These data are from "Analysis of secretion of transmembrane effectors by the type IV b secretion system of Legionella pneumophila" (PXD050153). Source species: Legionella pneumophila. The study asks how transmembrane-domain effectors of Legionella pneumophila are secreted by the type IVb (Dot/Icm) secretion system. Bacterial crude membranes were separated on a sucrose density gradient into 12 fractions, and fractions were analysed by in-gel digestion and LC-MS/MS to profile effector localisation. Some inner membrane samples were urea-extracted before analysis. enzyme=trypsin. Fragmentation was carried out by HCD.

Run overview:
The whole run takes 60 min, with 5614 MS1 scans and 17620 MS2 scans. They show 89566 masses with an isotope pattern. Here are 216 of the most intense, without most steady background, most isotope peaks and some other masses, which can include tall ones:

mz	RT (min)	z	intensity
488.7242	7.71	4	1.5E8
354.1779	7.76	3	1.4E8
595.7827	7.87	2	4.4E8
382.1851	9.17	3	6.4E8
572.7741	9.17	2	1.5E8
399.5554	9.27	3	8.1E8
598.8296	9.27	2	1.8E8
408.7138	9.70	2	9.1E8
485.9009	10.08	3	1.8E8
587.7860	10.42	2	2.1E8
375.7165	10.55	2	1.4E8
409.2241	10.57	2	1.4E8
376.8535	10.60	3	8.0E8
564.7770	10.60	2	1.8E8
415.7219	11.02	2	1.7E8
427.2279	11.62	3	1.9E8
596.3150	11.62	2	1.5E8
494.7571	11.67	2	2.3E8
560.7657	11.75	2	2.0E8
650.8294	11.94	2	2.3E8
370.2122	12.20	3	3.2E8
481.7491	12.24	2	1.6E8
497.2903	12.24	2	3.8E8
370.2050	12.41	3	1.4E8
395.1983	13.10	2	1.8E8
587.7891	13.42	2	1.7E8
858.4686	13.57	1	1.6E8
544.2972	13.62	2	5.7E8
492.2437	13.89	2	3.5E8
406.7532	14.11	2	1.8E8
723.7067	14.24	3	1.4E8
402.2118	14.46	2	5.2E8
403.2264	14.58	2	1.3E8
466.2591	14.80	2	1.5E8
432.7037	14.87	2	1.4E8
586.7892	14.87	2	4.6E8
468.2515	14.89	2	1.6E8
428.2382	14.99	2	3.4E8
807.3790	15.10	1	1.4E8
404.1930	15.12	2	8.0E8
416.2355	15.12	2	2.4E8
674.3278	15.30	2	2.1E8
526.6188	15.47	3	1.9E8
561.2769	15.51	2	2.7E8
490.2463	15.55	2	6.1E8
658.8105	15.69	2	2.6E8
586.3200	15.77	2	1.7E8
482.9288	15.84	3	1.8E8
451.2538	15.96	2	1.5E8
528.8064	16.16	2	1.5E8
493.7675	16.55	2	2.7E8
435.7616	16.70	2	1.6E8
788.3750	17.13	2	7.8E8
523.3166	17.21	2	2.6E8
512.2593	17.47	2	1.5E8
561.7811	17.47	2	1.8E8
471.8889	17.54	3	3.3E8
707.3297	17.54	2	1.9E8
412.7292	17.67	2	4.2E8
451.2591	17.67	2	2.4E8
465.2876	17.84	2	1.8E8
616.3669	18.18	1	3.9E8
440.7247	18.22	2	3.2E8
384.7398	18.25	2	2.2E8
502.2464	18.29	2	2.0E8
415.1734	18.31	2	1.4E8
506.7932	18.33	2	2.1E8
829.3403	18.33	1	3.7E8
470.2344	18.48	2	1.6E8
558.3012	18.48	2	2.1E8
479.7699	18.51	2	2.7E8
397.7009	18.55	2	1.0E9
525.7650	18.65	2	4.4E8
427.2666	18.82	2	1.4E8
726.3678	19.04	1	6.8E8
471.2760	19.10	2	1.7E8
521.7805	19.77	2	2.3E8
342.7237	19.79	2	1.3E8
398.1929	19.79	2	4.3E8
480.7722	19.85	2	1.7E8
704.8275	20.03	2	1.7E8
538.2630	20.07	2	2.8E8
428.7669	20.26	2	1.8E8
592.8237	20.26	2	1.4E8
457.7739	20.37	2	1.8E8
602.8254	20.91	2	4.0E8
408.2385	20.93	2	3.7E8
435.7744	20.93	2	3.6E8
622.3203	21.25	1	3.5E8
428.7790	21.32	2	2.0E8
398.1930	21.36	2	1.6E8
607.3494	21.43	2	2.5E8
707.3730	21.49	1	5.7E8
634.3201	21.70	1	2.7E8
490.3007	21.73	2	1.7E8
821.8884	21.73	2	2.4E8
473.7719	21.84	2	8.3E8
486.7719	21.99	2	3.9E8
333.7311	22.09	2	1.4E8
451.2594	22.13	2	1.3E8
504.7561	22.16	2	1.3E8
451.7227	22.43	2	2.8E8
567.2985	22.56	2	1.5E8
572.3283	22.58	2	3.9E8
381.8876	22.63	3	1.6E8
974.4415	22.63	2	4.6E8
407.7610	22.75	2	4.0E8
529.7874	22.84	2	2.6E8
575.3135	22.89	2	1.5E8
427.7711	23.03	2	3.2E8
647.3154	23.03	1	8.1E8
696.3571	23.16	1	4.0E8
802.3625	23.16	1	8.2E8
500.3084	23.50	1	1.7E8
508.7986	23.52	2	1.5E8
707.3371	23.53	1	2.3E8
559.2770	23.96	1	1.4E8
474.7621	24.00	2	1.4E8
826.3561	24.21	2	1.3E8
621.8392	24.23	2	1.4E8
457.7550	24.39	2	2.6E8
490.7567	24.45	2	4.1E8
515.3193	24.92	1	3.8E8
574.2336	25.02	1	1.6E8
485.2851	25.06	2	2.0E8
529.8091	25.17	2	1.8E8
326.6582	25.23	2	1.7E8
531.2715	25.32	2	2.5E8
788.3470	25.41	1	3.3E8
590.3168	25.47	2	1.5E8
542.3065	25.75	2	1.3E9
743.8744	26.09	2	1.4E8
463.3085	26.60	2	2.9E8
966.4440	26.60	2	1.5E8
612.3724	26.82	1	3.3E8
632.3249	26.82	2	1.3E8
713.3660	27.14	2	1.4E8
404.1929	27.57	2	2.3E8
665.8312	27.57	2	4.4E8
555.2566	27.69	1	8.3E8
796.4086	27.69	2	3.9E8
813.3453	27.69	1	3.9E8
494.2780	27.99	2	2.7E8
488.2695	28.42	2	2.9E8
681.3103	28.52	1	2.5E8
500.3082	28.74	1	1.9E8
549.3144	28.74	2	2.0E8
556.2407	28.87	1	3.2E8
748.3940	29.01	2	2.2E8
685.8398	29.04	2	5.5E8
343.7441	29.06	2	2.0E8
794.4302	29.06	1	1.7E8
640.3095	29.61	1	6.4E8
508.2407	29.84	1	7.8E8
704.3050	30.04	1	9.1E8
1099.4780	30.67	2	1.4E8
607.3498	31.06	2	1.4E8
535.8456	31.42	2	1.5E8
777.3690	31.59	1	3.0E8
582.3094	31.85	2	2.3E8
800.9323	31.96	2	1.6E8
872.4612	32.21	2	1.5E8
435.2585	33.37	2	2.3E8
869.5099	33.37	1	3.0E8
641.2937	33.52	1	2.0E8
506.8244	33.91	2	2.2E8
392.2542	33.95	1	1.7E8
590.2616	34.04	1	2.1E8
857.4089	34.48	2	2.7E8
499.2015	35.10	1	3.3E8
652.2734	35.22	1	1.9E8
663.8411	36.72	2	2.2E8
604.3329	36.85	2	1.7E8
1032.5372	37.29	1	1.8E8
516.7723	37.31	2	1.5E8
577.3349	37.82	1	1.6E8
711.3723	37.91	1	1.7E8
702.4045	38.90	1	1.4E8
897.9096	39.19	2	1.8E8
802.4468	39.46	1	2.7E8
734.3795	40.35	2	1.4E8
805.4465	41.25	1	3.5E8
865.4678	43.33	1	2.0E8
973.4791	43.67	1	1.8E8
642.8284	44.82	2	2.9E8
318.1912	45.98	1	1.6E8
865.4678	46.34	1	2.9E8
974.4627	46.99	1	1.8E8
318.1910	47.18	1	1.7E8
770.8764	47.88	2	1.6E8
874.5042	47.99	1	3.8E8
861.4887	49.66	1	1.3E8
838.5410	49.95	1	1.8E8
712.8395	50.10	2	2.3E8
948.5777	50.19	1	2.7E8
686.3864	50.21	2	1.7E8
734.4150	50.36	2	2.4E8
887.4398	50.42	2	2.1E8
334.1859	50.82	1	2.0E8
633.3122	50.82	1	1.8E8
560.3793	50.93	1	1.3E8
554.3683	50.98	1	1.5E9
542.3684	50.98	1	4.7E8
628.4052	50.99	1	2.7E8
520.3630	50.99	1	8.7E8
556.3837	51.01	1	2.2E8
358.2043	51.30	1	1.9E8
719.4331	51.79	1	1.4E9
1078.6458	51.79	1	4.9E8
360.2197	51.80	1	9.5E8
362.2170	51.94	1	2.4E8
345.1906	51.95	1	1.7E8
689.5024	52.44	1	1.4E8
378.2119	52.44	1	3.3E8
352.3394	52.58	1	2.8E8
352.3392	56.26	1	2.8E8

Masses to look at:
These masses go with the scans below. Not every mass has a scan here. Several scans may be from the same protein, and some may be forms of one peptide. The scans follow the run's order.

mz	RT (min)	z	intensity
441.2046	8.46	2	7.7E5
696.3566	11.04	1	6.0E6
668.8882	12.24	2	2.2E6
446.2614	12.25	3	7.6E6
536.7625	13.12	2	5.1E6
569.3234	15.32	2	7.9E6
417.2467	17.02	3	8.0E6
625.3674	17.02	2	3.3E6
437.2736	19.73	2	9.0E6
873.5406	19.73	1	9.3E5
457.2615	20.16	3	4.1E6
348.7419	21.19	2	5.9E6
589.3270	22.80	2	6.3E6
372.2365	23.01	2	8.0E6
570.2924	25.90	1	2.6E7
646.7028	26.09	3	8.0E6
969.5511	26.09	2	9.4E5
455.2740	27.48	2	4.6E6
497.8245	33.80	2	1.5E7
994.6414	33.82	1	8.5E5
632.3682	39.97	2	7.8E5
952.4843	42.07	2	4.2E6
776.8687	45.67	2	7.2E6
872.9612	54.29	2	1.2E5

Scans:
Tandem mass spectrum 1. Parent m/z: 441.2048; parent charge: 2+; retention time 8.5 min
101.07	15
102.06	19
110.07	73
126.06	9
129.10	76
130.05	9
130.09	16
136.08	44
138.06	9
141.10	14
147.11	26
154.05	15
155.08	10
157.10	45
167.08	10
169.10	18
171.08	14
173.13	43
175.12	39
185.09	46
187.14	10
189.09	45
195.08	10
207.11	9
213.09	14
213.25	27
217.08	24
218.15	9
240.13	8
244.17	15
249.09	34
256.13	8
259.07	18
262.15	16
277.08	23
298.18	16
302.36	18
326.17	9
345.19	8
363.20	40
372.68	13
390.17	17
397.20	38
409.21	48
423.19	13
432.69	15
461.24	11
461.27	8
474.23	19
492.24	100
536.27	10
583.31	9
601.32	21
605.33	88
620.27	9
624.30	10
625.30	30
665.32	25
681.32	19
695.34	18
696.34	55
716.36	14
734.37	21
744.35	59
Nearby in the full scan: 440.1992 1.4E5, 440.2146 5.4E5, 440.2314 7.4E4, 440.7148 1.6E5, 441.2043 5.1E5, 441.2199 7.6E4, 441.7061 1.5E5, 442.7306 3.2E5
Assignments: {"y1 +R": 175.12, "y2 +S": 262.15, "y3 +T": 363.20, "y4 +E": 492.24, "y5 +I": 605.33, "y6 +E": 734.37, "b2 +M(+15.99)E": 277.08, "b3 +I": 390.17, "y3-H2O": 345.19, "y4-H2O": 474.23, "y6-H2O": 716.36, "b2-CH4SO": 213.09, "b2-H2O": 259.07, "b3-CH4SO": 326.17, "a2": 249.09, "precursor-CH4SO^2": 409.21, "precursor-NH3^2": 432.69, "imm. E": 102.06}
Leading candidate: M(+15.99)EIETSR (confidence 99%)
Source protein: histidine kinase (JBJ86_01475, A0AAN5PFK4)

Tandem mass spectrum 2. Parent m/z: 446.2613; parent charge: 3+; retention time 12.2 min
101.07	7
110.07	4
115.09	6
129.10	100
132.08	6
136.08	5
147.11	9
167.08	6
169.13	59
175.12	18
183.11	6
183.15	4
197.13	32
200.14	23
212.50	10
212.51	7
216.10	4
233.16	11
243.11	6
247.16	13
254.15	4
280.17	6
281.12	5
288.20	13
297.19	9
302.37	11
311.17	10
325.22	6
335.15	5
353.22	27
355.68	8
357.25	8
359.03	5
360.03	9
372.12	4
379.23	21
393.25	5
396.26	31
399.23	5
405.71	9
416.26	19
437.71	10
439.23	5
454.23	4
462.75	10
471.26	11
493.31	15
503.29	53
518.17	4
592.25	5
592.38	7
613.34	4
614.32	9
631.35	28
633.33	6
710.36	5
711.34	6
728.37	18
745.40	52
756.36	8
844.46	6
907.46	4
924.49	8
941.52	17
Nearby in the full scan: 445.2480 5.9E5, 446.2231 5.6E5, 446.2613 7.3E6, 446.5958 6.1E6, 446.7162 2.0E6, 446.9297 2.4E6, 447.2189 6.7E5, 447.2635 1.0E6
Assignments: {"y1 +R": 175.12, "y2 +L": 288.20, "y3 +Q": 416.26, "y4 +S": 503.29, "y5 +Q": 631.35, "y6 +N": 745.40, "y7 +V": 844.46, "y8 +P": 941.52, "y8^2": 471.26, "b2 +AK": 200.14, "b3 +P": 297.19, "b4 +V": 396.26, "b5 +P": 493.31, "b5^2": 247.16, "b6 +V": 592.38, "y3-NH3": 399.23, "y5-H2O": 613.34, "y5-NH3": 614.32, "y6-NH3": 728.37, "y8-NH3": 924.49, "y8-NH3^2": 462.75, "b2-NH3": 183.11, "b3-NH3": 280.17, "b4-NH3": 379.23, "int. PV-CO": 169.13, "int. PV": 197.13, "int. QS": 216.10, "int. NQ": 243.11, "int. PVN": 311.17, "int. KPV": 325.22, "int. PVPV": 393.25, "int. PVNQ": 439.23, "imm. Q": 101.07}
Leading candidate: AKPVPVNQSQLR (confidence 98%)
Source protein: Site-2 protease family protein (I8Y58_000471, A0A378K3G5)

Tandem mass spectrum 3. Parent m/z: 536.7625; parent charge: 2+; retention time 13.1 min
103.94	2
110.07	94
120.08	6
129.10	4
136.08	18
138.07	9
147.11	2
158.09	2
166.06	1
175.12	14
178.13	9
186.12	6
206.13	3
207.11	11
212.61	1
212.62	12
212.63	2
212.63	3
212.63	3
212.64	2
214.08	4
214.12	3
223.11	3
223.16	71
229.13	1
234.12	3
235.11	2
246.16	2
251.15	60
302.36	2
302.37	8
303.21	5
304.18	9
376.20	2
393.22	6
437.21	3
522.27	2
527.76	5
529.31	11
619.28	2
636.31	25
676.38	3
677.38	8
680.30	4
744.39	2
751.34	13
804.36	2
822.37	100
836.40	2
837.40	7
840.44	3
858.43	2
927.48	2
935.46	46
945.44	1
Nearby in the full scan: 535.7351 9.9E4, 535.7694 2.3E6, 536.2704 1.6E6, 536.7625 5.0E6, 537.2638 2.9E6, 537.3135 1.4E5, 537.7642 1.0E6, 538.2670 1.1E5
Assignments: {"y1 +R": 175.12, "y2 +A": 246.16, "y3 +F": 393.22, "y4 +E": 522.27, "y5 +N": 636.31, "y6 +D": 751.34, "y7 +A": 822.37, "y8 +L": 935.46, "b2 +HL": 251.15, "b4 +AD": 437.21, "b6 +NE": 680.30, "y1-NH3": 158.09, "y2-NH3": 229.13, "y3-NH3": 376.20, "y5-NH3": 619.28, "y7-H2O": 804.36, "b3-H2O": 304.18, "a2": 223.16, "precursor-H2O^2": 527.76, "imm. H": 110.07, "imm. F": 120.08}
Leading candidate: HLADNEFAR (confidence 99%)
Source protein: histidine kinase (JBJ86_01475, A0AAN5PFK4)

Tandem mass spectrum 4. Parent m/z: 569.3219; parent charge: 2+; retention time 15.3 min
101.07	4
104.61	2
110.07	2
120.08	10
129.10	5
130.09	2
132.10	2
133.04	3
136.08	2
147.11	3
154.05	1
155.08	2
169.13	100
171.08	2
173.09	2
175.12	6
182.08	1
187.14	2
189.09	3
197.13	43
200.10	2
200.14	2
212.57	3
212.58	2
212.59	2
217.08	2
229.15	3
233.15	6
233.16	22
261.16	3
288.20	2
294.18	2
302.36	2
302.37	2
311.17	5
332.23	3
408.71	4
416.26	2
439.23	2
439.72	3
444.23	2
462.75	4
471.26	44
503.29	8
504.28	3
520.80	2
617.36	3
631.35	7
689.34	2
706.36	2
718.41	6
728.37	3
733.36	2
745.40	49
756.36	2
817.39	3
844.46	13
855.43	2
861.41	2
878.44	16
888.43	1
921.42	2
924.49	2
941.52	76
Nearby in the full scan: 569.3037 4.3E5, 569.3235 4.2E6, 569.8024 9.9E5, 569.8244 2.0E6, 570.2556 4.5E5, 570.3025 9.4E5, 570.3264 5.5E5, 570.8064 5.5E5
Against scan 2, the neutral mass is about 199.13 Da lighter. Recurring here: that scan's y2, y3, y4, y5, y6, y7, y8 and y8^2. Shifted by that mass: that scan's b4 to 197.13 (b2 here), b5 to 294.18 (b3 here).
Assignments: {"y1 +R": 175.12, "y2 +L": 288.20, "y3 +Q": 416.26, "y4 +S": 503.29, "y5 +Q": 631.35, "y6 +N": 745.40, "y7 +V": 844.46, "y8 +P": 941.52, "y8^2": 471.26, "y9^2 +V": 520.80, "b2 +PV": 197.13, "b3 +P": 294.18, "y6-NH3": 728.37, "y8-NH3": 924.49, "y8-NH3^2": 462.75, "a2": 169.13, "int. PVN": 311.17, "int. PVNQ": 439.23, "imm. Q": 101.07}
Leading candidate: PVPVNQSQLR (confidence 99%)
Source protein: Site-2 protease family protein (I8Y58_000471, A0A378K3G5)

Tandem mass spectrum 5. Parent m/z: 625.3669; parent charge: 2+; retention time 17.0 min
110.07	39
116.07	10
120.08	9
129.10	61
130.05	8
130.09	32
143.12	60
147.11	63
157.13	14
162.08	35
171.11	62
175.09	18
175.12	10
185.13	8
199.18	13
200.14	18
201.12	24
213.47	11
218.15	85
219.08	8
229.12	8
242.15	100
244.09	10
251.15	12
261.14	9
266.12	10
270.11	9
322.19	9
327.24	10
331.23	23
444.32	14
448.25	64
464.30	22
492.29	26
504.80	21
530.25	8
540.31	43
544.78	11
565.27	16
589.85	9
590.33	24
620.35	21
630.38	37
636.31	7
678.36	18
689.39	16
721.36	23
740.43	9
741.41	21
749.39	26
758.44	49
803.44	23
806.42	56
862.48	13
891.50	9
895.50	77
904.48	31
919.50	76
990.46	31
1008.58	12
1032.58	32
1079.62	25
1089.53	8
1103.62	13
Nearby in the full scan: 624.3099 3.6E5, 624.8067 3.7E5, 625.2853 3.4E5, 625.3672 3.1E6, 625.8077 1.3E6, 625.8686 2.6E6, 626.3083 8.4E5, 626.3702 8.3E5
Assignments: {"y1 +K": 147.11, "y2 +A": 218.15, "y3 +I": 331.23, "y4 +I": 444.32, "y6 +GE": 630.38, "y7 +Q": 758.44, "y8 +H": 895.50, "y8^2": 448.25, "y9 +L": 1008.58, "y9^2": 504.80, "y10 +A": 1079.62, "y10^2": 540.31, "y11^2 +V": 589.85, "b2 +AV": 171.11, "b3 +A": 242.15, "b5 +LH": 492.29, "b6 +Q": 620.35, "b8 +GE": 806.42, "b9 +I": 919.50, "b10 +I": 1032.58, "b11 +A": 1103.62, "y1-H2O": 129.10, "y1-NH3": 130.09, "y2-H2O": 200.14, "y2-NH3": 201.12, "y7-H2O": 740.43, "y7-NH3": 741.41, "a2": 143.12, "a5": 464.30, "a9": 891.50, "int. AL-CO": 157.13, "int. AL": 185.13, "int. LH": 251.15, "int. HQ": 266.12, "int. ALH": 322.19, "imm. H": 110.07}
Leading candidate: AVALHQGEIIAK (confidence 99%)
Source protein: histidine kinase (JBJ86_01475, A0AAN5PFK4)

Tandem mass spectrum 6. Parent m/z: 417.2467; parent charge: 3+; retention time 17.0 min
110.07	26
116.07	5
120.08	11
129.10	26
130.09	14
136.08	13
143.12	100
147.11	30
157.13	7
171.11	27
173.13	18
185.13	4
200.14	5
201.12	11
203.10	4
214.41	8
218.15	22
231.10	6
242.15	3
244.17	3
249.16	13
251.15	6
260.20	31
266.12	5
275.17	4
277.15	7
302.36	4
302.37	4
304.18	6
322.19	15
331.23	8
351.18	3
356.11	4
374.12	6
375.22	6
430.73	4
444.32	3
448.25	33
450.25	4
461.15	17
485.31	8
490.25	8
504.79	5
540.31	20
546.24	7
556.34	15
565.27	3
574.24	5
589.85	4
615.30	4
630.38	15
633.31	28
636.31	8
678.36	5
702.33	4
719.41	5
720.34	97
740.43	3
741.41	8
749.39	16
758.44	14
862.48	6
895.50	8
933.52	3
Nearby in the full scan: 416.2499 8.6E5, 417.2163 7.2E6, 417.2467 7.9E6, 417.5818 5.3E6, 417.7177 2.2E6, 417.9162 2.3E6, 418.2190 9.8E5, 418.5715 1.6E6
The same neutral mass as scan 5, at another charge and at about the same time. The peaks in common include scan 5's y4, y6, y7, y8, y8^2, y9^2, y10^2 and y11^2.
Assignments: {"y1 +K": 147.11, "y2 +A": 218.15, "y3 +I": 331.23, "y4 +I": 444.32, "y6 +GE": 630.38, "y7 +Q": 758.44, "y8 +H": 895.50, "y8^2": 448.25, "y9^2 +L": 504.79, "y10^2 +A": 540.31, "y11^2 +V": 589.85, "b2 +AV": 171.11, "b3 +A": 242.15, "y1-H2O": 129.10, "y1-NH3": 130.09, "y2-H2O": 200.14, "y2-NH3": 201.12, "y7-H2O": 740.43, "y7-NH3": 741.41, "a2": 143.12, "int. AL-CO": 157.13, "int. AL": 185.13, "int. LH": 251.15, "int. HQ": 266.12, "int. ALH": 322.19, "int. ALHQ": 450.25, "imm. H": 110.07}
Leading candidate: AVALHQGEIIAK (confidence 99%)
Source protein: histidine kinase (JBJ86_01475, A0AAN5PFK4)

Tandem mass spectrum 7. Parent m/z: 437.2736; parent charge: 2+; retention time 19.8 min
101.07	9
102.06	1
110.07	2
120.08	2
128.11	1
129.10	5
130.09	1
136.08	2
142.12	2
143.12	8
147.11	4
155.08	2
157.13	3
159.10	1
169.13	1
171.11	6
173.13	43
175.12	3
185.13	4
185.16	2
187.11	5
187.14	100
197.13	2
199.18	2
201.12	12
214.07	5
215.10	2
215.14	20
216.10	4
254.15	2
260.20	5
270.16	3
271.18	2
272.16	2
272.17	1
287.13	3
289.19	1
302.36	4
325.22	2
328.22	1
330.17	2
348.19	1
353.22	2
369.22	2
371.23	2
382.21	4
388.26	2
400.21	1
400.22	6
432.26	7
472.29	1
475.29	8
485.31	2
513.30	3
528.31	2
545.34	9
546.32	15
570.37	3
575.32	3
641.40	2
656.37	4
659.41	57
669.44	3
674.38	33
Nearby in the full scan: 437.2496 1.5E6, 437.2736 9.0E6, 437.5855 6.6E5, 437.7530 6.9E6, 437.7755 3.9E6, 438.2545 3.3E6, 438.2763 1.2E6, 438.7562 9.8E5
Assignments: {"y1 +K": 147.11, "y2 +L": 260.20, "y3 +Q": 388.26, "y4 +S": 475.29, "y5 +A": 546.32, "y6 +L": 659.41, "b2 +TI": 215.14, "b3 +L": 328.22, "y1-H2O": 129.10, "y1-NH3": 130.09, "y3-NH3": 371.23, "y5-H2O": 528.31, "y6-H2O": 641.40, "b2-H2O": 197.13, "a2": 187.14, "int. LA-CO": 157.13, "int. LA": 185.13, "int. SQ": 216.10, "int. LAS-H2O": 254.15, "int. LAS": 272.16, "int. ASQ": 287.13, "int. LASQ": 400.22, "imm. Q": 101.07}
Leading candidate: TILASQLK (confidence 99%)
Source protein: General secretion pathway protein GspM (C3928_09435, A0A2S6EYL8)

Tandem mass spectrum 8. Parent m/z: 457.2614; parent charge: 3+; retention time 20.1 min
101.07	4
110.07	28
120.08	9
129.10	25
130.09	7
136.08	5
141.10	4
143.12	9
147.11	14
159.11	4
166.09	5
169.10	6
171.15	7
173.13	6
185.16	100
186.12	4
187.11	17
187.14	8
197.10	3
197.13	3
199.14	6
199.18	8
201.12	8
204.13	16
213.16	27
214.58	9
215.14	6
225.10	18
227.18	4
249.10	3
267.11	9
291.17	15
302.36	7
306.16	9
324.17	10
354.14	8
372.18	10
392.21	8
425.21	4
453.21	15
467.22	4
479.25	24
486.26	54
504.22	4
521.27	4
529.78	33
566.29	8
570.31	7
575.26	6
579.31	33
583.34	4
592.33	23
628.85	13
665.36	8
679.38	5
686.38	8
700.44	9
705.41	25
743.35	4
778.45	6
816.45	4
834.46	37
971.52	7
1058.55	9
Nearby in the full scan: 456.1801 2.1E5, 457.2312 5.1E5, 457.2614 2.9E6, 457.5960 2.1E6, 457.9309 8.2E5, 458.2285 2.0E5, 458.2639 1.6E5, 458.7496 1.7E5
Assignments: {"y1 +K": 147.11, "y2 +G": 204.13, "y3 +S": 291.17, "y4 +T": 392.21, "y5 +S": 479.25, "y6 +L": 592.33, "y7 +I": 705.41, "y8 +E": 834.46, "y9 +H": 971.52, "y9^2": 486.26, "y10 +S": 1058.55, "y10^2": 529.78, "y11^2 +V": 579.31, "y12^2 +V": 628.85, "b2 +LV": 213.16, "b6": 665.36, "b7 +I": 778.45, "y1-H2O": 129.10, "y1-NH3": 130.09, "y2-H2O": 186.12, "y2-NH3": 187.11, "y8-H2O": 816.45, "y11-H2O^2": 570.31, "a2": 185.16, "int. VV-CO": 171.15, "int. LS-CO": 173.13, "int. SH-CO": 197.10, "int. VV": 199.14, "int. IL-CO": 199.18, "int. LS": 201.12, "int. SH": 225.10, "int. IL": 227.18, "int. HE-H2O": 249.10, "int. HE": 267.11, "int. VSH-H2O": 306.16, "int. VSH": 324.17, "int. SHE": 354.14, "int. VSHE": 453.21, "int. SHEI": 467.22, "imm. H": 110.07}
Leading candidate: LVVSHEILSTSGK (confidence 50%); or LVVSHEIISTSGK (confidence 50%)
These differ only by I and L, which have the same mass.
Source protein: histidine kinase (JBJ86_01475, A0AAN5PFK4)

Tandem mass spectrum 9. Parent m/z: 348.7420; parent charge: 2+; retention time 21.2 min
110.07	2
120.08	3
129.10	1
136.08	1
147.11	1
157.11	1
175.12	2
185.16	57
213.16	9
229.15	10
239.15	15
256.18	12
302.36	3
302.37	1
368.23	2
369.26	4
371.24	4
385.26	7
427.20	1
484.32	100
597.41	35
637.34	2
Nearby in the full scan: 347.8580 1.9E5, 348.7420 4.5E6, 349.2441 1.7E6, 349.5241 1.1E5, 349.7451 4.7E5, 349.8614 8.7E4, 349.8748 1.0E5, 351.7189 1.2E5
Assignments: none made
Leading candidate: unassigned

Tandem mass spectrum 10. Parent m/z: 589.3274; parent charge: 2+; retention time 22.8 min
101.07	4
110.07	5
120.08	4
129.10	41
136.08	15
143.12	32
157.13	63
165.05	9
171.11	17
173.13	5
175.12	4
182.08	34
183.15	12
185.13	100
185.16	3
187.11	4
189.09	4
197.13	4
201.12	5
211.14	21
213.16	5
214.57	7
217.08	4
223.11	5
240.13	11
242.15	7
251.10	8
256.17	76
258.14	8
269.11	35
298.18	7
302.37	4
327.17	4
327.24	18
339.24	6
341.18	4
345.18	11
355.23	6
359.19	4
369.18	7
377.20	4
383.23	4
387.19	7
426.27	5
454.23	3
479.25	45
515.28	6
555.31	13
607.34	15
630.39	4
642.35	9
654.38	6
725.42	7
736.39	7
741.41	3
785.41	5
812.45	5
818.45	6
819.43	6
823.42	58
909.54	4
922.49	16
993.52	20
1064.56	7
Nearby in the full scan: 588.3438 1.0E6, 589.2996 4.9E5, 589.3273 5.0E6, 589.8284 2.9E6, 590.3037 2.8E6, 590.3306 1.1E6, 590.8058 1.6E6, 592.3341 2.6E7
Assignments: {"y1 +Y": 182.08, "y2 +S": 269.11, "y4 +PI": 479.25, "y5 +K": 607.34, "y6 +E": 736.39, "y7 +S": 823.42, "y8 +V": 922.49, "y9 +A": 993.52, "y10 +A": 1064.56, "b2 +LA": 185.13, "b3 +A": 256.17, "b4 +V": 355.23, "b9": 909.54, "y2-H2O": 251.10, "a2": 157.13, "a4": 327.24, "int. AV-CO": 143.12, "int. AV": 171.11, "int. IS-CO": 173.13, "int. PI-CO": 183.15, "int. VS": 187.11, "int. SE-CO": 189.09, "int. IS": 201.12, "int. PI": 211.14, "int. SE": 217.08, "int. EK-H2O": 240.13, "int. AAV": 242.15, "int. EK": 258.14, "int. PIS": 298.18, "int. SEK-H2O": 327.17, "int. KPI": 339.24, "int. SEK": 345.18, "int. AVSE": 387.19, "int. KPIS": 426.27, "imm. Y": 136.08}
Leading candidate: LAAVSEKPISY (confidence 99%)
Source protein: histidine kinase (JBJ86_01475, A0AAN5PFK4)

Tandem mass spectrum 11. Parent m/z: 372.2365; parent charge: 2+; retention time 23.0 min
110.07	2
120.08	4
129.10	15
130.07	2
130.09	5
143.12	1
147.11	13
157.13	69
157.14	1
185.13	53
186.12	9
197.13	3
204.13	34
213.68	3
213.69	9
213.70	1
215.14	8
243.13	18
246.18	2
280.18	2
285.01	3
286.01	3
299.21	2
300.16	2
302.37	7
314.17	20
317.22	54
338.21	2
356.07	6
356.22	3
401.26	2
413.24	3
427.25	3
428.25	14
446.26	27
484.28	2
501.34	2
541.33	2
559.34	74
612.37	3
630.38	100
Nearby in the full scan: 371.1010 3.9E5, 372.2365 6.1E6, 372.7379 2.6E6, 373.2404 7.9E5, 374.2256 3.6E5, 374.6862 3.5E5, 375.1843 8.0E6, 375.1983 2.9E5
Assignments: {"y1 +K": 147.11, "y2 +G": 204.13, "y3 +L": 317.22, "y4 +E": 446.26, "y5 +I": 559.34, "y5^2": 280.18, "y6 +A": 630.38, "b2 +IA": 185.13, "b4 +IE": 427.25, "y1-H2O": 129.10, "y1-NH3": 130.09, "y2-H2O": 186.12, "y3-H2O": 299.21, "y4-H2O": 428.25, "y5-H2O": 541.33, "y6-H2O": 612.37, "a2": 157.13, "int. IE-CO": 215.14, "int. IE": 243.13, "int. ELG": 300.16, "int. AIE": 314.17, "int. IEL-H2O": 338.21, "int. IEL": 356.22, "int. IELG": 413.24}
Leading candidate: IAIELGK (confidence 98%)
Source protein: histidine kinase (JBJ86_01475, A0AAN5PFK4)

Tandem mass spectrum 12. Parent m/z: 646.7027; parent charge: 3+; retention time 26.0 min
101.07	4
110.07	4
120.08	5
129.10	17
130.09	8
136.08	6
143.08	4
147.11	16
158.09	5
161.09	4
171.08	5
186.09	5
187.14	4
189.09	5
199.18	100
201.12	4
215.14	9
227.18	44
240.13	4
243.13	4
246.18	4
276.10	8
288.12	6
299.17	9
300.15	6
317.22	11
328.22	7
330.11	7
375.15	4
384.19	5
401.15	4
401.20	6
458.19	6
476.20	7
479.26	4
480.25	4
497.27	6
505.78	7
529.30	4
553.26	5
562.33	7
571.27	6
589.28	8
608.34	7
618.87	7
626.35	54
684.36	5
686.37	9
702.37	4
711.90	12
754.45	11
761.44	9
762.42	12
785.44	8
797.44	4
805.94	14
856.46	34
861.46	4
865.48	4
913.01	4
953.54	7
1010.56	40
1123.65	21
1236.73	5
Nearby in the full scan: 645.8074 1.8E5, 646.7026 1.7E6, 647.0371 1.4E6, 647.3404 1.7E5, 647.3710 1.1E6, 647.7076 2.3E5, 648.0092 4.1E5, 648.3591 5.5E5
Assignments: {"y1 +K": 147.11, "y2 +V": 246.18, "y3 +A": 317.22, "y5 +PD": 529.30, "y6 +P": 626.35, "y7 +K": 754.45, "y9 +AQ": 953.54, "y10 +G": 1010.56, "y10^2": 505.78, "y11 +I": 1123.65, "y11^2": 562.33, "y12 +I": 1236.73, "y12^2": 618.87, "y14^2 +GE": 711.90, "y15^2 +T": 762.42, "y16^2 +S": 805.94, "y17^2 +T": 856.46, "y18^2 +L": 913.01, "b2 +LL": 227.18, "b3 +T": 328.22, "b7": 702.37, "y1-H2O": 129.10, "y1-NH3": 130.09, "y6-H2O": 608.34, "y8-NH3": 865.48, "y10-NH3^2": 497.27, "b7-H2O": 684.36, "b8-H2O": 797.44, "a2": 199.18, "int. TS-CO": 161.09, "int. TS-H2O": 171.08, "int. LT-CO": 187.14, "int. TS": 189.09, "int. LT": 215.14, "int. EI": 243.13, "int. TGE": 288.12, "int. GEI": 300.15, "int. STGE": 375.15, "int. TGEI": 401.20, "int. PPDAV": 480.25, "imm. Q": 101.07}
Leading candidate: LLTSTGEIIGAQKPPDAVK (confidence 99%)
Source protein: histidine kinase (JBJ86_01475, A0AAN5PFK4)

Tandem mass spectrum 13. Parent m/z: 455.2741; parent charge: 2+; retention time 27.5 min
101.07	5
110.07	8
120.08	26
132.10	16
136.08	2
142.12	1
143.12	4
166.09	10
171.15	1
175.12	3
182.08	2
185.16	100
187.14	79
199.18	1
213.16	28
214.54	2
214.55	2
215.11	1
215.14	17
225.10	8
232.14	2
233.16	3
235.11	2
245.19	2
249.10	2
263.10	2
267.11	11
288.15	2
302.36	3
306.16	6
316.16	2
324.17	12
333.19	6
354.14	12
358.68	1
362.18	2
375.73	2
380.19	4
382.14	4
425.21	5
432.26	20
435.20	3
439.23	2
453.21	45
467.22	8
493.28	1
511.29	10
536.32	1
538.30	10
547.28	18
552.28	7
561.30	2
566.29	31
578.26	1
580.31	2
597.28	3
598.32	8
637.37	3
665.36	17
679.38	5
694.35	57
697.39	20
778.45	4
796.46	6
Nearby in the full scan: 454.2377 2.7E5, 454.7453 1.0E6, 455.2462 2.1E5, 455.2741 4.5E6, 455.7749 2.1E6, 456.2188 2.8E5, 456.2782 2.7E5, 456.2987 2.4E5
Assignments: {"y1 +L": 132.10, "y2 +I": 245.19, "y4 +HE": 511.29, "y5 +S": 598.32, "y6 +V": 697.39, "y7 +V": 796.46, "b2 +LV": 213.16, "b5 +VSH": 536.32, "b6 +E": 665.36, "b6^2": 333.19, "b7 +I": 778.45, "y4-H2O": 493.28, "y5-H2O": 580.31, "y6-H2O": 679.38, "a2": 185.16, "a6": 637.37, "int. VSH-H2O": 306.16, "int. VSH": 324.17, "int. SHE": 354.14, "int. HEI-H2O": 362.18, "int. HEI": 380.19, "int. VSHE": 453.21, "int. SHEI": 467.22, "imm. H": 110.07}
Leading candidate: LVVSHEIL (confidence 50%); or LVVSHEII (confidence 50%)
These differ only by I and L, which have the same mass.
Source protein: histidine kinase (JBJ86_01475, A0AAN5PFK4)

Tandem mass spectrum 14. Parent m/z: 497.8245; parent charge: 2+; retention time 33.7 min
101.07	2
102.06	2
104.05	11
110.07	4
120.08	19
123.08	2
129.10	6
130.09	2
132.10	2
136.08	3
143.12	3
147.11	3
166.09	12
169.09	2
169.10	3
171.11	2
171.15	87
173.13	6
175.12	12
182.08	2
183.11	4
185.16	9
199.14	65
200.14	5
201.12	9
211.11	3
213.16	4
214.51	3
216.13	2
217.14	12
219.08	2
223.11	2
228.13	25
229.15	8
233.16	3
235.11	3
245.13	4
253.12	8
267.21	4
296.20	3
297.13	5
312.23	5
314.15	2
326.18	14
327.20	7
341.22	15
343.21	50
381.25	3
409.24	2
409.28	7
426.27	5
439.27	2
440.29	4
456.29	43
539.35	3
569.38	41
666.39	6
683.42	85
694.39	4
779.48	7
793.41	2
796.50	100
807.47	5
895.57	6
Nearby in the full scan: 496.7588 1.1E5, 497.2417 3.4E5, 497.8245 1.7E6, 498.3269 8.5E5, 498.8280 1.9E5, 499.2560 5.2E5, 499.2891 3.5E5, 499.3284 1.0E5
Assignments: {"y1 +R": 175.12, "y3 +PA": 343.21, "y4 +L": 456.29, "y5 +L": 569.38, "y6 +N": 683.42, "y7 +I": 796.50, "y8 +V": 895.57, "b2 +VV": 199.14, "b3 +I": 312.23, "b4 +N": 426.27, "b5 +L": 539.35, "y3-NH3": 326.18, "y4-NH3": 439.27, "y6-NH3": 666.39, "y7-NH3": 779.48, "b4-NH3": 409.24, "a2": 171.15, "int. PA": 169.10, "int. VI-CO": 185.16, "int. IN-CO": 200.14, "int. VI": 213.16, "int. IN": 228.13, "int. VIN": 327.20, "int. INL": 341.22, "int. VINL": 440.29}
Leading candidate: VVINLLPAR (confidence 99%)
Source protein: Site-2 protease family protein (I8Y58_000471, A0A378K3G5)

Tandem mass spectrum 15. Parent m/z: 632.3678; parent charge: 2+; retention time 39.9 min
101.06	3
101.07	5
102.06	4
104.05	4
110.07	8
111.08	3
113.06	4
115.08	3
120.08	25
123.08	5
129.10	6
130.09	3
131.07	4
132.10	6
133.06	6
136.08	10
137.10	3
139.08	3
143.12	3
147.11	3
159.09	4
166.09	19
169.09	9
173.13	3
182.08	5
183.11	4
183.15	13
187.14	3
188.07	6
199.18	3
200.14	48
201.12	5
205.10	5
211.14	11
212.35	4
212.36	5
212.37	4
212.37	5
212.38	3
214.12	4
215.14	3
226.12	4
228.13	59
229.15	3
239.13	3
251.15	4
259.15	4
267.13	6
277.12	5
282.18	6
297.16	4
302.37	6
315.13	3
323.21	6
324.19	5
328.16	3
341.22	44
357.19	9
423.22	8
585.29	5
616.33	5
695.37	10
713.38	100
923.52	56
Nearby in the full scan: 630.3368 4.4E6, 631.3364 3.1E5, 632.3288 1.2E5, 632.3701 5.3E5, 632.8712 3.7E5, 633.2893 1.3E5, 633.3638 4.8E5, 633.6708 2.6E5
Assignments: {"y1 +K": 147.11, "y6": 616.33, "y7 +P": 713.38, "y7^2": 357.19, "y9 +PI": 923.52, "b2 +NL": 228.13, "b3 +I": 341.22, "y1-H2O": 129.10, "y1-NH3": 130.09, "y7-H2O": 695.37, "b3-H2O": 323.21, "b3-NH3": 324.19, "a2": 200.14, "int. IP-CO": 183.15, "int. IP": 211.14, "int. PPLD": 423.22}
Leading candidate: NLIPIPPLDGSK (confidence 70%)
Source protein: Site-2 protease family protein (I8Y58_000471, A0A378K3G5), if the peptide is right

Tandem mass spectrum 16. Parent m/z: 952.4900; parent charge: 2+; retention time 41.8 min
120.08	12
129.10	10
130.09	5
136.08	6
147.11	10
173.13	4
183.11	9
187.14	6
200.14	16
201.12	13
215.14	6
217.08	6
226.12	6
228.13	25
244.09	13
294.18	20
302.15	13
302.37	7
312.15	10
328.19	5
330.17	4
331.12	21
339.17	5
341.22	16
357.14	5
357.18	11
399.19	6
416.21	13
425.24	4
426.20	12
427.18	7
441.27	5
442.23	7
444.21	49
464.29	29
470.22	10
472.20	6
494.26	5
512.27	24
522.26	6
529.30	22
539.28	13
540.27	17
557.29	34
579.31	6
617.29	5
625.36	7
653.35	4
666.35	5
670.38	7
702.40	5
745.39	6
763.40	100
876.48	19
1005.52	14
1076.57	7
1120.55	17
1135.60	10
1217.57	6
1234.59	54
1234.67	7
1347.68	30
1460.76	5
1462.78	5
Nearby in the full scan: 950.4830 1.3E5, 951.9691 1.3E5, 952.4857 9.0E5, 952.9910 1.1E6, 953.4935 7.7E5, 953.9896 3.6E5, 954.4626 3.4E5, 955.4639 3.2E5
Assignments: {"y1 +K": 147.11, "y2 +F": 294.18, "y4 +GI": 464.29, "y5 +D": 579.31, "y6 +S": 666.35, "y7 +P": 763.40, "y8 +L": 876.48, "y9 +E": 1005.52, "y10 +D": 1120.55, "y11 +N": 1234.59, "y12 +I": 1347.68, "y13 +L": 1460.76, "b2 +IS": 201.12, "b3 +E": 330.17, "b4 +N": 444.21, "b5 +L": 557.29, "b6 +I": 670.38, "y1-H2O": 129.10, "y1-NH3": 130.09, "y7-H2O": 745.39, "y9-H2O^2": 494.26, "y11-NH3": 1217.57, "b2-H2O": 183.11, "b3-H2O": 312.15, "b4-H2O": 426.20, "b4-NH3": 427.18, "b5-H2O": 539.28, "b5-NH3": 540.27, "b6-NH3": 653.35, "a2": 173.13, "a4": 416.21, "a5": 529.30, "int. NL-CO": 200.14, "int. SE": 217.08, "int. NL": 228.13, "int. EN": 244.09, "int. SEN": 331.12, "int. ENL-H2O": 339.17, "int. NLI": 341.22, "int. PSDG": 357.14, "int. ENL": 357.18, "int. PSDGI": 470.22, "int. INDE": 472.20, "int. PSDGIF": 617.29, "imm. F": 120.08}
Leading candidate: ISENLINDELPSDGIFK (confidence 99%)
Source protein: histidine kinase (JBJ86_01475, A0AAN5PFK4)

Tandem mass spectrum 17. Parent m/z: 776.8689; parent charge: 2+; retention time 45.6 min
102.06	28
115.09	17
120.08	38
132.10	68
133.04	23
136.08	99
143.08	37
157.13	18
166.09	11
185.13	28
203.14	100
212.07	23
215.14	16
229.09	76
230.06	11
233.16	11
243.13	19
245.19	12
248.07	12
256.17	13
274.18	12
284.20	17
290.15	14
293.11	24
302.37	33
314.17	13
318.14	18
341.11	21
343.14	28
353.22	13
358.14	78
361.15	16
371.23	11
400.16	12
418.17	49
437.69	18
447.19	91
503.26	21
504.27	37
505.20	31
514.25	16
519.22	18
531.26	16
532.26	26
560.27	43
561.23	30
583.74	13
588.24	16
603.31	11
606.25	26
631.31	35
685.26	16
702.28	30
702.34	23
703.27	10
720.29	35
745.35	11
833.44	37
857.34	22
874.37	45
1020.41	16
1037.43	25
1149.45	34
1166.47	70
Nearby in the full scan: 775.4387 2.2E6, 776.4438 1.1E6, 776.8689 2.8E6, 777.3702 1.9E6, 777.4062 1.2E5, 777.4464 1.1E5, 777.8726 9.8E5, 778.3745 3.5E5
Assignments: none made
Leading candidate: not identified

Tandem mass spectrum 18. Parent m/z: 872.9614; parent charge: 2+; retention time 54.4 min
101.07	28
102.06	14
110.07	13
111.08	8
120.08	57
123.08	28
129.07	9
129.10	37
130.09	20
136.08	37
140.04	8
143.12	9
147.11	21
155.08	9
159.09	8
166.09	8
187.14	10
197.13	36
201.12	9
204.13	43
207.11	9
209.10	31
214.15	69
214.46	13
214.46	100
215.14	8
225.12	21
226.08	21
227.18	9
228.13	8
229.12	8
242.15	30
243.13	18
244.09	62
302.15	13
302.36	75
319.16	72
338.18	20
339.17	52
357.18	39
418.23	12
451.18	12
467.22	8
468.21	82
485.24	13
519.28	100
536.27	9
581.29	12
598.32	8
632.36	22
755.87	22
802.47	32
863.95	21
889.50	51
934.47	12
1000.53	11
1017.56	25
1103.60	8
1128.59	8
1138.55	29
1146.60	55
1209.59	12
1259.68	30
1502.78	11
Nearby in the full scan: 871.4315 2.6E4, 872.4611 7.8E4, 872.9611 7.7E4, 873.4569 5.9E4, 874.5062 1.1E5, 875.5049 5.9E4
Assignments: none made
Leading candidate: not identified
A peptide near this m/z would explain some peaks: QINELEQSGLITVDGK, 2+, precursor 872.46. Ions: y1 147.11, y2 204.13, b2 242.15, y3 319.16, y4 418.23, b4 485.24, y5 519.28, b5 598.32, y6 632.36, y8 802.47, y9 889.50, y10 1017.56, y11 1146.60, y12 1259.68, y14 1502.78

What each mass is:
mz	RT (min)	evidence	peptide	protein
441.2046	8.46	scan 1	M(+15.99)EIETSR	histidine kinase (A0AAN5PFK4)
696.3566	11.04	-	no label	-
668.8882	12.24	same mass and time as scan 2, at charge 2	AKPVPVNQSQLR	Site-2 protease family protein (A0A378K3G5)
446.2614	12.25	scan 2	AKPVPVNQSQLR	Site-2 protease family protein (A0A378K3G5)
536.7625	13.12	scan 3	HLADNEFAR	histidine kinase (A0AAN5PFK4)
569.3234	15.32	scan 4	PVPVNQSQLR	Site-2 protease family protein (A0A378K3G5)
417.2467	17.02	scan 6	AVALHQGEIIAK	histidine kinase (A0AAN5PFK4)
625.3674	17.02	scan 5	AVALHQGEIIAK	histidine kinase (A0AAN5PFK4)
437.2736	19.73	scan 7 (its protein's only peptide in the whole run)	TILASQLK	General secretion pathway protein GspM (A0A2S6EYL8) (rests on one peptide)
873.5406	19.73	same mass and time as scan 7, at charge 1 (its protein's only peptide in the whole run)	TILASQLK	General secretion pathway protein GspM (A0A2S6EYL8) (rests on one peptide)
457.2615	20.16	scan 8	LVVSHEILSTSGK (I or L uncertain)	histidine kinase (A0AAN5PFK4)
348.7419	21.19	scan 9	no label	-
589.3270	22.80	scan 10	LAAVSEKPISY	histidine kinase (A0AAN5PFK4)
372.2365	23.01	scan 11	IAIELGK	histidine kinase (A0AAN5PFK4)
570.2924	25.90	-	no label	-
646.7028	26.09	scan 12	LLTSTGEIIGAQKPPDAVK	histidine kinase (A0AAN5PFK4)
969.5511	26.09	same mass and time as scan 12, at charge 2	LLTSTGEIIGAQKPPDAVK	histidine kinase (A0AAN5PFK4)
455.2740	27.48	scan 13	LVVSHEIL (I or L uncertain)	histidine kinase (A0AAN5PFK4)
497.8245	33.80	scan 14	VVINLLPAR	Site-2 protease family protein (A0A378K3G5)
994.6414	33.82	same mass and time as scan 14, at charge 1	VVINLLPAR	Site-2 protease family protein (A0A378K3G5)
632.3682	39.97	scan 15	NLIPIPPLDGSK (uncertain)	Site-2 protease family protein (A0A378K3G5), if the peptide is right
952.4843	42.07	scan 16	ISENLINDELPSDGIFK	histidine kinase (A0AAN5PFK4)
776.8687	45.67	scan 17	no label	-
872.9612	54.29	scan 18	no label	-

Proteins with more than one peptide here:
- Scans 1, 3, 5, 6, 8, 10, 11, 12, 13 and 16: 9 peptides of histidine kinase (JBJ86_01475, A0AAN5PFK4). These scans cover residues 89-107, 109-125, 129-141, 145-155, 261-267, 272-287 and 435-446 of its 464 residues.
- Scans 2, 4 and 14: 3 peptides of Site-2 protease family protein (I8Y58_000471, A0A378K3G5). These scans cover residues 79-90 and 165-173 of its 219 residues. Scan 15 may belong here too.